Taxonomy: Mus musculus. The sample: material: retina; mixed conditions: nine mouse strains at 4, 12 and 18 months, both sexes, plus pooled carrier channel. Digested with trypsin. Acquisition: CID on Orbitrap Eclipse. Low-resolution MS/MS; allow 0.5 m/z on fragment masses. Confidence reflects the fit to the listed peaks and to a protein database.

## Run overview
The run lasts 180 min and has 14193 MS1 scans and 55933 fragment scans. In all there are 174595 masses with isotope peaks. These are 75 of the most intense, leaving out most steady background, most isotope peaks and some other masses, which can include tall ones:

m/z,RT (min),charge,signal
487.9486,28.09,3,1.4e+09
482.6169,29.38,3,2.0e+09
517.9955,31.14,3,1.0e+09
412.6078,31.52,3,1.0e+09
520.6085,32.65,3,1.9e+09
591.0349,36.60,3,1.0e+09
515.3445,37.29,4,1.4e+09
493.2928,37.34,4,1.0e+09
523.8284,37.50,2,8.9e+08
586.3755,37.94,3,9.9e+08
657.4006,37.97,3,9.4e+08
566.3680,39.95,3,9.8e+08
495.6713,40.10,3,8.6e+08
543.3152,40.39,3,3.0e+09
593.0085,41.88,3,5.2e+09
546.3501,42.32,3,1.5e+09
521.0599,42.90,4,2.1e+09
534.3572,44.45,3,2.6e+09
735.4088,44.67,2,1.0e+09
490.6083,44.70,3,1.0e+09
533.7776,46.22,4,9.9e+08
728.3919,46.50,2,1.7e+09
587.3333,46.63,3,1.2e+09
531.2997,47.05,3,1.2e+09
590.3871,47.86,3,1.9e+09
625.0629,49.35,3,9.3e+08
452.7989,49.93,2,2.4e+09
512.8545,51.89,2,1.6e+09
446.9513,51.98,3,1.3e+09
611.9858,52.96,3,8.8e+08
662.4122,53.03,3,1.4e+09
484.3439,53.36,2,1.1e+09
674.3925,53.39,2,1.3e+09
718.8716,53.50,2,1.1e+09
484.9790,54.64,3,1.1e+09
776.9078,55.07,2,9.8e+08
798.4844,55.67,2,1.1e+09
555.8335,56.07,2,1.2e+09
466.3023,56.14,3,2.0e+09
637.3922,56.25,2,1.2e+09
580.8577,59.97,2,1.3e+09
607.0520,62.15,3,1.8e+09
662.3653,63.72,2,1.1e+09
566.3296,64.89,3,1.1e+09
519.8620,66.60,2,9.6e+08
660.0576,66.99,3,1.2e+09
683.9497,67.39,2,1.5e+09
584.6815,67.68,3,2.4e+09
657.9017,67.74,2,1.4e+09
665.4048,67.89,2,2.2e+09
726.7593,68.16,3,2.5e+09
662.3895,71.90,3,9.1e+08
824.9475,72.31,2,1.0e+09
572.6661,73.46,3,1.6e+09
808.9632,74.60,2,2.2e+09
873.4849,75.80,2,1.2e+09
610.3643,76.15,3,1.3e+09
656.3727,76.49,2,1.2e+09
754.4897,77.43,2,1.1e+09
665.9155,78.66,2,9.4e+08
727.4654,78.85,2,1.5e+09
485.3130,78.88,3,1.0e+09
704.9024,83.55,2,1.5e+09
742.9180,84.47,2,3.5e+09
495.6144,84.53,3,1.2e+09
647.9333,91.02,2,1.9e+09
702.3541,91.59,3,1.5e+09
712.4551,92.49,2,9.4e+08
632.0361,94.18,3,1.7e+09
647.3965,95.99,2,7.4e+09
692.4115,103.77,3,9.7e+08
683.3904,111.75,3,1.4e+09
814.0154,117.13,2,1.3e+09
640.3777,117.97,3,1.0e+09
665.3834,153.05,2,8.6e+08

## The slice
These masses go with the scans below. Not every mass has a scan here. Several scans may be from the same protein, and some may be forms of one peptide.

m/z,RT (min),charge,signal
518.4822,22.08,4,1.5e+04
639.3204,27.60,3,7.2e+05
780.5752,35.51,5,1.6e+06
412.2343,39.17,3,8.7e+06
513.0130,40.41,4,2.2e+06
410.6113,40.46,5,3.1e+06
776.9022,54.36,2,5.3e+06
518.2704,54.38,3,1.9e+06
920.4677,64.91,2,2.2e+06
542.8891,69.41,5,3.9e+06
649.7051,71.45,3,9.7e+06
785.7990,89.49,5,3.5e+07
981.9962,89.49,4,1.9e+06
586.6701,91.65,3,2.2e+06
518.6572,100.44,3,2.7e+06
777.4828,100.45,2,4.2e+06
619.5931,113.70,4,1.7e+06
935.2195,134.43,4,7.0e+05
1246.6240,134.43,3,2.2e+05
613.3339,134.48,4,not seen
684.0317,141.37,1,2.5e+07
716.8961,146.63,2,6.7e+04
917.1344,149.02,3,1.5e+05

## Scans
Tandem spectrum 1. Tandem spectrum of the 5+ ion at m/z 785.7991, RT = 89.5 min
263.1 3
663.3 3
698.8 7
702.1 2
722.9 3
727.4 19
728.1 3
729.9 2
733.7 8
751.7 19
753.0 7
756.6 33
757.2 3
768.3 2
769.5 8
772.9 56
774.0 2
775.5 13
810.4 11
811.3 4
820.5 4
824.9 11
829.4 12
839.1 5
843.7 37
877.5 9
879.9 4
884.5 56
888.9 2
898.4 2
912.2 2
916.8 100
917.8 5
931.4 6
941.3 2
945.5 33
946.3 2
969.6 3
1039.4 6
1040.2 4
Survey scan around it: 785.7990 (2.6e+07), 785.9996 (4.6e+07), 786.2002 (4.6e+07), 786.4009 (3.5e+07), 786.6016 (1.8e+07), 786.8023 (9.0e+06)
Annotation:
263.1	y2
769.5	b8(2+)
810.4	y7
811.3	y7+i
829.4	y22-18(3+) or y22-17(3+)
Match: [TMTpro]-TK[TMTpro]PFPWGDGNHTLFHNPHVNPLPTGYEDE
Certainty: 0.90
Also possible: none close
Protein: Cytochrome c oxidase subunit 6A1, mitochondrial (Cox6a1, P43024)

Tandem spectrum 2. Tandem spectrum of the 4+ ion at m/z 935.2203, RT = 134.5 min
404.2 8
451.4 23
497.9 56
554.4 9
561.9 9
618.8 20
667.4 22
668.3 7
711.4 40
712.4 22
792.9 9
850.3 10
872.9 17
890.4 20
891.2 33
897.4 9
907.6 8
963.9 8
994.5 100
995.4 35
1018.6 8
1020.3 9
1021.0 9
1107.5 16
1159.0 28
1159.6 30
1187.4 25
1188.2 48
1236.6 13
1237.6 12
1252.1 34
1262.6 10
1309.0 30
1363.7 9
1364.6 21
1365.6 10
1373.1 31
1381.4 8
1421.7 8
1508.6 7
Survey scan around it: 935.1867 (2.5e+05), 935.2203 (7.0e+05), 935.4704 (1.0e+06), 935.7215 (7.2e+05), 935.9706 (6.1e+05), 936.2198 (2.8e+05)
Annotation:
404.2	b1
451.4	y1
497.9	y6(2+) or b6(2+)
554.4	b7(2+)
561.9	y7(2+)
618.8	b8(2+)
667.4	y3
668.3	y3+i
711.4	b10(2+)
850.3	y12(2+)
890.4	b13(2+)
897.4	y5
963.9	b14(2+)
994.5	y6 or b6
1020.3	b15(2+)
1107.5	b7
1159.0	y17(2+)
1187.4	y18(2+)
1236.6	b8
1237.6	b8+i
1252.1	y19(2+)
1309.0	b20(2+)
1363.7	b21-18(2+) or y21-18(2+)
1364.6	b9
1365.6	b9+i
1373.1	y21(2+) or b21(2+)
1421.7	b10
Match: [TMTpro]-VLTC[Carbamidomethyl]TDLEQGPNFFLDFENAQPTESEK[TMTpro]
Certainty: 0.99
Also possible: none close
Protein: CYFIP-related Rac1 interactor B (Cyrib, Q921M7)

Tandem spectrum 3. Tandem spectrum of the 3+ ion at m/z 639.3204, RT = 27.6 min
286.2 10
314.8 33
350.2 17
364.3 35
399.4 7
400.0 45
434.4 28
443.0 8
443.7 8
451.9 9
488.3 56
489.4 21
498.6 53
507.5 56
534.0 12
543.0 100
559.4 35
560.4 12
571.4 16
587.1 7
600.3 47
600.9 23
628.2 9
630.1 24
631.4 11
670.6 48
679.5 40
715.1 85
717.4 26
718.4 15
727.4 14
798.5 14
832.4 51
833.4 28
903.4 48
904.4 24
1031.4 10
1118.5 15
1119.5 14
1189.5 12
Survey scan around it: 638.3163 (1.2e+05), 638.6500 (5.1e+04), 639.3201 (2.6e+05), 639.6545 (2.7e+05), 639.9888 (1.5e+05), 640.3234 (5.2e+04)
Annotation:
286.2	b2(2+) or y2-18
314.8	b3(2+)
364.3	b4(2+)
400.0	b5(2+)
434.4	b1
488.3	y4
489.4	y4+i
507.5	b7(2+)
534.0	b8-18(2+)
543.0	b8(2+)
559.4	y5
560.4	y5+i
571.4	b2
587.1	y12-17(2+)
600.3	b9(2+) or a3
628.2	b3
670.6	b11-18(2+)
679.5	b11(2+)
715.1	b12(2+)
717.4	y7
718.4	y7+i
727.4	b4
798.5	b5
832.4	y8
833.4	y8+i
903.4	y9
904.4	y9+i
1031.4	y10
1118.5	y11
1189.5	y12
Match: [TMTpro]-EHGVASQADSAAPSER
Certainty: 0.99
Also possible: none close
Protein: DnaJ homolog subfamily C member 2 (Dnajc2, P54103)

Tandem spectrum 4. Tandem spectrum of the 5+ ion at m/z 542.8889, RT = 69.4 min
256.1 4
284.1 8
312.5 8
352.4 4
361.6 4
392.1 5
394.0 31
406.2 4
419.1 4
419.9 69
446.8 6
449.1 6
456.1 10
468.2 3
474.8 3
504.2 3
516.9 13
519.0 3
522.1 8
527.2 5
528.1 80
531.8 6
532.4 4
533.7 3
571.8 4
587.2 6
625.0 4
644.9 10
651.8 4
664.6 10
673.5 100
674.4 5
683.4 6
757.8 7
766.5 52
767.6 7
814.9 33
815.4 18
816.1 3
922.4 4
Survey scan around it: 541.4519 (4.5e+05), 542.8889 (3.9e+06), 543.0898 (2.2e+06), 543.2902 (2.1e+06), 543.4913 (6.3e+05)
Annotation:
406.2	b1
419.9	b2(2+)
504.2	y4
644.9	y11(2+)
664.6	y12-18(2+) or y12-17(2+)
673.5	y12(2+)
683.4	b6(2+)
766.5	y13(2+)
814.9	y14(2+)
Match: [TMTpro]-TK[TMTpro]PFPWGDGNHTLFHNPH
Certainty: 0.99
Also possible: none close
Protein: Cytochrome c oxidase subunit 6A1, mitochondrial (Cox6a1, P43024)

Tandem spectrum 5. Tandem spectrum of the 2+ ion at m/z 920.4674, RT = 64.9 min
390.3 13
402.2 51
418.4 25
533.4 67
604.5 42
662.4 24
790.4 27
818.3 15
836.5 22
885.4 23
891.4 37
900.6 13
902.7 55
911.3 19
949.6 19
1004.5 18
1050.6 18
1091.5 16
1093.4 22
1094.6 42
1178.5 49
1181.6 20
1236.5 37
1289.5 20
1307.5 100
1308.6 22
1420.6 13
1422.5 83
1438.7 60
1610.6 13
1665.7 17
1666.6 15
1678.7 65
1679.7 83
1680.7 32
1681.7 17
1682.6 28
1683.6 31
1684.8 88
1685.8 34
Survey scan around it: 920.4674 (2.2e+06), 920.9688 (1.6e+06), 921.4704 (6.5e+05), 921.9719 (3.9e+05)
Annotation:
390.3	a1
402.2	y3
418.4	b1
533.4	b2
604.5	y5
662.4	b3
790.4	y7
818.3	b5-18
836.5	b5
891.4	y8
911.3	prec-18(2+)
949.6	b6
1004.5	y9
1050.6	b7
1091.5	y10
1178.5	y11
1236.5	b9
1289.5	y12-18
1307.5	y12
1308.6	y12+i
1420.6	b11-18
1422.5	y13
1438.7	b11
1665.7	b13
1666.6	b13+i
Match: [TMTpro]-IDESSLTGESDQVR
Certainty: 0.99
Also possible: none close
Protein: Plasma membrane calcium-transporting ATPase 2 (Atp2b2, Q9R0K7)

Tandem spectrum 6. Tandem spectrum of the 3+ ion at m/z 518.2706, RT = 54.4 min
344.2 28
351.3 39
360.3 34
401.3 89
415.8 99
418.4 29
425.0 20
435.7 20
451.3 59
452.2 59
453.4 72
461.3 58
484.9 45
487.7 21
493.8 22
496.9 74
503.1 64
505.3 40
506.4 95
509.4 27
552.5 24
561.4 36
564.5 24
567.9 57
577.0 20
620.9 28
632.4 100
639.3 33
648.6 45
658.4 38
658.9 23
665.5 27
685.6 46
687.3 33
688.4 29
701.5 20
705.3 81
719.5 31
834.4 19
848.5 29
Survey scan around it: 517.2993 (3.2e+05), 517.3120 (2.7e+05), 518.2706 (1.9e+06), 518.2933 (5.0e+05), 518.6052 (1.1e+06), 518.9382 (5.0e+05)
Annotation:
344.2	y6-18(2+)
401.3	y3
418.4	b1
425.0	b5(2+)
453.4	b6(2+)
461.3	y8(2+)
496.9	b7(2+)
561.4	y4
577.0	b8(2+)
632.4	b3
701.5	b4-18
705.3	y6
719.5	b4
834.4	y7
848.5	b5
Match: [TMTpro]-ITISEGSC[Carbamidomethyl]PER
Certainty: 0.99
Also possible: none close
Protein: Poly(rC)-binding protein 4 (Pcbp4, P57724)

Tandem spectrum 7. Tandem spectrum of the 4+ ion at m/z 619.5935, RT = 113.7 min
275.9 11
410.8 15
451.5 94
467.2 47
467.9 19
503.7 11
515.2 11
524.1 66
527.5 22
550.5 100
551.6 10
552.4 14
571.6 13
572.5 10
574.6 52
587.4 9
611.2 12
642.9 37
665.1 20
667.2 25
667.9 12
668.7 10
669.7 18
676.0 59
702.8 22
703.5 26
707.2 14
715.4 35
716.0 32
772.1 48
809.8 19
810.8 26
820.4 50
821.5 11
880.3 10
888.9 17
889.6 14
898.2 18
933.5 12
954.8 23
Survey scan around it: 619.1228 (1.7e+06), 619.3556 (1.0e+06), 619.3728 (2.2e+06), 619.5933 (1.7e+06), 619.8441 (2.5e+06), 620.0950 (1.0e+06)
Annotation:
275.9	y2(2+)
451.5	y1
524.1	b7(2+)
550.5	y2
551.6	y2+i
574.6	b8(2+)
665.1	y9(2+)
715.4	y10(2+)
772.1	y11(2+)
820.4	b5 or b12(2+)
898.2	b14-18(2+)
933.5	b6
954.8	b15-18(2+)
Match: [TMTpro]-EASDIILTDDNFSSIVK[TMTpro]
Certainty: 0.90
Also possible: none close
Protein: Plasma membrane calcium-transporting ATPase 2 (Atp2b2, Q9R0K7)

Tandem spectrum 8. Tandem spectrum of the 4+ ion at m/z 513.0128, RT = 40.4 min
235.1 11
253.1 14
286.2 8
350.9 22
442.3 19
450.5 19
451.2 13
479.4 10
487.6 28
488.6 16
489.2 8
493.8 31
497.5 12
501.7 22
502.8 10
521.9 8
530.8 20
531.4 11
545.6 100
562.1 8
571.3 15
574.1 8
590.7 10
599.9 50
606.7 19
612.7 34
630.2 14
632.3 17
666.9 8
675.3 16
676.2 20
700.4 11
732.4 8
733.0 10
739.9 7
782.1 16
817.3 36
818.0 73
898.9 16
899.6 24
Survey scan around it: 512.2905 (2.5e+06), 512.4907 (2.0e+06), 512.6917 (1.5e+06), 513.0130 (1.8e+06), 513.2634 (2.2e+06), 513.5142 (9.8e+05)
Annotation:
235.1	y2-18
253.1	y2
286.2	b2(2+)
350.9	b3(2+)
442.3	b1
493.8	y12(3+)
521.9	b10(3+)
545.6	b11(3+)
562.1	b6(2+)
571.3	b2
599.9	b12(3+)
632.3	b13(3+)
675.3	y11(2+)
700.4	b3
732.4	b9(2+)
739.9	y12(2+)
782.1	b10(2+)
817.3	b11(2+)
898.9	b12(2+)
Match: [TMTpro]-HEEHERPPFVAYPH
Certainty: 0.99
Also possible: none close
Protein: Cytochrome c oxidase subunit 6A1, mitochondrial (Cox6a1, P43024)

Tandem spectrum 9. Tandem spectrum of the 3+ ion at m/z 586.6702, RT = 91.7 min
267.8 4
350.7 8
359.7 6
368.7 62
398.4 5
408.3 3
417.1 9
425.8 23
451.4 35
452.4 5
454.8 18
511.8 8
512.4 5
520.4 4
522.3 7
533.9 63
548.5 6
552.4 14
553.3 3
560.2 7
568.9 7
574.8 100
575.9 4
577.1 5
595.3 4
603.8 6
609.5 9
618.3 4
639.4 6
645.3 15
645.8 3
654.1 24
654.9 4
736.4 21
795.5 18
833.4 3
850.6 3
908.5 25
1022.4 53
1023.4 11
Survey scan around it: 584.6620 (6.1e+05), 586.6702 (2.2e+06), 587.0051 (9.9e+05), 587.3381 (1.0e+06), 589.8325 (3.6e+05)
Annotation:
368.7	y4(2+)
425.8	y5(2+)
451.4	y1
452.4	y1+i
454.8	b5(2+)
511.8	b6(2+)
552.4	y2
553.3	y2+i
560.2	b7(2+)
603.8	b8(2+)
639.4	y3
645.3	b9-18(2+)
654.1	b9(2+)
736.4	y4
795.5	b4
850.6	y5
908.5	b5
1022.4	b6
1023.4	b6+i
Match: [TMTpro]-VEDFLNPSTK[TMTpro]
Certainty: 0.99
Also possible: none close
Protein: EEF1A lysine methyltransferase 2 (Eef1akmt2, Q9D853)

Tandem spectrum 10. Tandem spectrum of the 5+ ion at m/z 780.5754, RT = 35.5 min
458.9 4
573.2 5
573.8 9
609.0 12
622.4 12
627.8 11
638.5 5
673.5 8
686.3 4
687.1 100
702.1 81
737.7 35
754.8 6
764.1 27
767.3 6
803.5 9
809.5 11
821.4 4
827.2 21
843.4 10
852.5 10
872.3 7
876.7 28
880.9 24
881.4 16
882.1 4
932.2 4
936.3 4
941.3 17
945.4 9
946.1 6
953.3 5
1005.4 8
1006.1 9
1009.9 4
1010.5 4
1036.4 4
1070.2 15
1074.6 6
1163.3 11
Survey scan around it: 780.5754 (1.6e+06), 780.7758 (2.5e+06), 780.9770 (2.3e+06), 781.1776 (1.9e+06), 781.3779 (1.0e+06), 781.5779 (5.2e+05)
Annotation:
458.9	b5(2+)
573.2	y10(2+)
609.0	y11(2+)
622.4	b8(2+)
673.5	y12(2+)
687.1	b9(2+)
702.1	y13(2+)
737.7	y14(2+)
764.1	b11(2+)
803.5	y7-18 or b12-18(2+)
821.4	y7
843.4	y24(3+) or y16-18(2+)
852.5	y16(2+)
876.7	b13(2+)
880.9	y17(2+)
941.3	b14(2+)
945.4	y18(2+)
1009.9	y19(2+)
1070.2	b16(2+)
1074.6	y20(2+)
1163.3	b18(2+)
Match: [TMTpro]-QTPERPTEEPGPQEEEGETAGEAPQVHHAATER
Certainty: 0.99
Also possible: none close
Protein: Spectrin beta chain, erythrocytic (Sptb, P15508)

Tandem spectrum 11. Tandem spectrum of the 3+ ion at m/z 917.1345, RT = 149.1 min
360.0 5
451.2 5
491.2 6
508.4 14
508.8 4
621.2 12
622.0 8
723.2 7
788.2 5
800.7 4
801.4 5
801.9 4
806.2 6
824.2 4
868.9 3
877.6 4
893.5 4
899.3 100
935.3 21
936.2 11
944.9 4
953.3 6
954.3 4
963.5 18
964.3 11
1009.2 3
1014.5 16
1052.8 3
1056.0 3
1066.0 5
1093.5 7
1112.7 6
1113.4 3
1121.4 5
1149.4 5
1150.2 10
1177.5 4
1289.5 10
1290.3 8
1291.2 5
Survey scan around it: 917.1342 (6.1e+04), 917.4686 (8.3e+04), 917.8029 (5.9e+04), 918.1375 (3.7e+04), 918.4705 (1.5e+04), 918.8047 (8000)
Annotation:
360.0	b3
451.2	y1
508.4	y2
621.2	y3
723.2	b6
806.2	b7-18
824.2	b7
893.5	b16(2+)
899.3	y14(2+)
935.3	b8-18
936.2	b8-18+i
953.3	b8
963.5	y15(2+)
1014.5	y16(2+)
1149.4	b10
1150.2	b21(2+)
Match: [Acetyl]-STEMMTTEPVPPLELSDDILGK[TMTpro]
Certainty: 0.99
Also possible: none close
Protein: Protein phosphatase 1 regulatory subunit 17 (Ppp1r17, Q9Z2E4)

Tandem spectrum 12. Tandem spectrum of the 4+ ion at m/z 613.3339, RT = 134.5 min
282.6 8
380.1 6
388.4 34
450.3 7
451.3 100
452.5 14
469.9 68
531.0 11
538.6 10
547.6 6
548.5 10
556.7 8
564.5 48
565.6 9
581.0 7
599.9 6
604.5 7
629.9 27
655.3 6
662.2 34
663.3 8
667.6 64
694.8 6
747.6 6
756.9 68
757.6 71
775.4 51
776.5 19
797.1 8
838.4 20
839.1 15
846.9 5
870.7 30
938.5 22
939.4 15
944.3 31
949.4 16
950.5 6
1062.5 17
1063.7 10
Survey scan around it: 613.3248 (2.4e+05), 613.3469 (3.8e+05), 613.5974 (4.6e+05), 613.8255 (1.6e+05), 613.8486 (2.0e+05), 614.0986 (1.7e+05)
Annotation:
282.6	y2(2+)
388.4	b5(2+)
451.3	y1
452.5	y1+i
469.9	b6(2+)
548.5	b3
564.5	y2
565.6	y2+i
662.2	b4
663.3	b4+i
756.9	y10(2+)
775.4	b5
776.5	b5+i
797.1	b12(2+)
838.4	y11(2+)
870.7	b13(2+)
938.5	b6
939.4	b6+i
944.3	b14(2+)
Match: [TMTpro]-GGENIYPAELEDFFLK[TMTpro]
Certainty: 0.90
Also possible: none close
Protein: Medium-chain acyl-CoA ligase ACSF2, mitochondrial (Acsf2, Q8VCW8)

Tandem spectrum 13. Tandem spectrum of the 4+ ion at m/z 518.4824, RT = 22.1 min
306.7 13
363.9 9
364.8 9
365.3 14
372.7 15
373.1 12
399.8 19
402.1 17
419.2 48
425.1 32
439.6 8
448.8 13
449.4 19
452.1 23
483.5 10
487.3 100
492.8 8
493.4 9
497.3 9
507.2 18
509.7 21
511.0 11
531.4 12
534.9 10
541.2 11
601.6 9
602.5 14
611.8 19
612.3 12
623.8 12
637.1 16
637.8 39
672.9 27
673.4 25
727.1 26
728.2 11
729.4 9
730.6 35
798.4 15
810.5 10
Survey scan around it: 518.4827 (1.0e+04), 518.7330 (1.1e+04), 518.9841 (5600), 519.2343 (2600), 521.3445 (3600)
Annotation:
399.8	y6(2+)
452.1	y3
487.3	b11(3+)
493.4	b2
612.3	y4
637.8	b9(2+)
672.9	b10(2+)
727.1	y5
728.2	y5+i
730.6	b11(2+)
798.4	y6
810.5	b12(2+)
Match: [TMTpro]-STHTHSC[Carbamidomethyl]SAADC[Carbamidomethyl]YNR
Certainty: 0.99
Also possible: none close
Protein: Shiftless antiviral inhibitor of ribosomal frameshifting protein homolog (Shfl, Q8CAK3)

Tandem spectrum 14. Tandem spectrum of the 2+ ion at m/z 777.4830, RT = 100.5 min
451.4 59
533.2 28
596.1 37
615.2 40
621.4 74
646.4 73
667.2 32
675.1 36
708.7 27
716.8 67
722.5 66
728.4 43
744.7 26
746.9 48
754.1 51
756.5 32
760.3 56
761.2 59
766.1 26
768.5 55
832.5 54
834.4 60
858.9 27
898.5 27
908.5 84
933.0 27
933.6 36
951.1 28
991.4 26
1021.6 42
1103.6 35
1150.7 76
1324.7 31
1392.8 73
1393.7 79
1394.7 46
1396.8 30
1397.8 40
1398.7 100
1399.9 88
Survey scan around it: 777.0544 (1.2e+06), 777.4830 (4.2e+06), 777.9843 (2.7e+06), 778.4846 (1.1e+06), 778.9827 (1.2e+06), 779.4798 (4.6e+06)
Annotation:
451.4	y1
533.2	b2
621.4	y3
646.4	b3
722.5	y4
768.5	prec-18(2+)
832.5	b4
908.5	y5
933.6	b5
1021.6	y6
1103.6	b7
1150.7	y7
Match: [TMTpro]-VELWTGIK[TMTpro]
Certainty: 0.99
Also possible: none close
Protein: Selenoprotein H (Selenoh, Q3UQA7)

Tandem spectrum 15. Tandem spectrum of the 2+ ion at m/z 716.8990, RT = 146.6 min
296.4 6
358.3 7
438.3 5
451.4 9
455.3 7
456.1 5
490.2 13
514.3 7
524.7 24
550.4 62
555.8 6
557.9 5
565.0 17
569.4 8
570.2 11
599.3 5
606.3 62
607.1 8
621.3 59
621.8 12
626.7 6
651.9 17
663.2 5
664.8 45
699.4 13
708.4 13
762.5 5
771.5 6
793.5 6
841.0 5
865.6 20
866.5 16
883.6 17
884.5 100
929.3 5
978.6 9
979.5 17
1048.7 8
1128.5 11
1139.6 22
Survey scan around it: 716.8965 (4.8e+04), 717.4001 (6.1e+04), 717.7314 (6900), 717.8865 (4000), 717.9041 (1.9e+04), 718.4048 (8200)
Annotation: no assignments
Match: no confident match

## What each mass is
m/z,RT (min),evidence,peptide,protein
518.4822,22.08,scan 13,[TMTpro]-STHTHSC[Carbamidomethyl]SAADC[Carbamidomethyl]YNR,Shfl
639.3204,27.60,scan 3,[TMTpro]-EHGVASQADSAAPSER,Dnajc2
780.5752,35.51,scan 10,[TMTpro]-QTPERPTEEPGPQEEEGETAGEAPQVHHAATER,Sptb
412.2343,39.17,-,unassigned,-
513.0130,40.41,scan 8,[TMTpro]-HEEHERPPFVAYPH,Cox6a1
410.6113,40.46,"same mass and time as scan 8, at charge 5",[TMTpro]-HEEHERPPFVAYPH,Cox6a1
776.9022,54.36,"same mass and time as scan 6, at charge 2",[TMTpro]-ITISEGSC[Carbamidomethyl]PER,Pcbp4
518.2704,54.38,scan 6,[TMTpro]-ITISEGSC[Carbamidomethyl]PER,Pcbp4
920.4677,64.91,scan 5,[TMTpro]-IDESSLTGESDQVR,Atp2b2
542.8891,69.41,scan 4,[TMTpro]-TK[TMTpro]PFPWGDGNHTLFHNPH,Cox6a1
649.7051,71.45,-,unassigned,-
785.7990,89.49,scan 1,[TMTpro]-TK[TMTpro]PFPWGDGNHTLFHNPHVNPLPTGYEDE,Cox6a1
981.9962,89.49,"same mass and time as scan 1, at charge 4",[TMTpro]-TK[TMTpro]PFPWGDGNHTLFHNPHVNPLPTGYEDE,Cox6a1
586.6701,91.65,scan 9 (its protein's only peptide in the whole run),[TMTpro]-VEDFLNPSTK[TMTpro],Eef1akmt2 (rests on one peptide)
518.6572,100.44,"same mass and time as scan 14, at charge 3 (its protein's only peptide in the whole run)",[TMTpro]-VELWTGIK[TMTpro],Selenoh (rests on one peptide)
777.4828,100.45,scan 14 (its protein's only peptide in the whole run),[TMTpro]-VELWTGIK[TMTpro],Selenoh (rests on one peptide)
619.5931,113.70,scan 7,[TMTpro]-EASDIILTDDNFSSIVK[TMTpro],Atp2b2
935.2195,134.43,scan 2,[TMTpro]-VLTC[Carbamidomethyl]TDLEQGPNFFLDFENAQPTESEK[TMTpro],Cyrib
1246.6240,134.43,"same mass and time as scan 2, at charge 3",[TMTpro]-VLTC[Carbamidomethyl]TDLEQGPNFFLDFENAQPTESEK[TMTpro],Cyrib
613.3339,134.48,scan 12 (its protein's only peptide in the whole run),[TMTpro]-GGENIYPAELEDFFLK[TMTpro],Acsf2 (rests on one peptide)
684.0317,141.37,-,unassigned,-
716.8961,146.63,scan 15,unassigned,-
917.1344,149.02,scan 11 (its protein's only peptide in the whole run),[Acetyl]-STEMMTTEPVPPLELSDDILGK[TMTpro],Ppp1r17 (rests on one peptide)

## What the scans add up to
- Scans 1, 4 and 8: 3 peptides of Cytochrome c oxidase subunit 6A1, mitochondrial (Cox6a1, P43024). These scans cover residues 65-78 and 83-111 of its 111 residues.
- Scans 5 and 7: 2 peptides of Plasma membrane calcium-transporting ATPase 2 (Atp2b2, Q9R0K7). These scans cover residues 236-249 and 802-818 of its 1198 residues.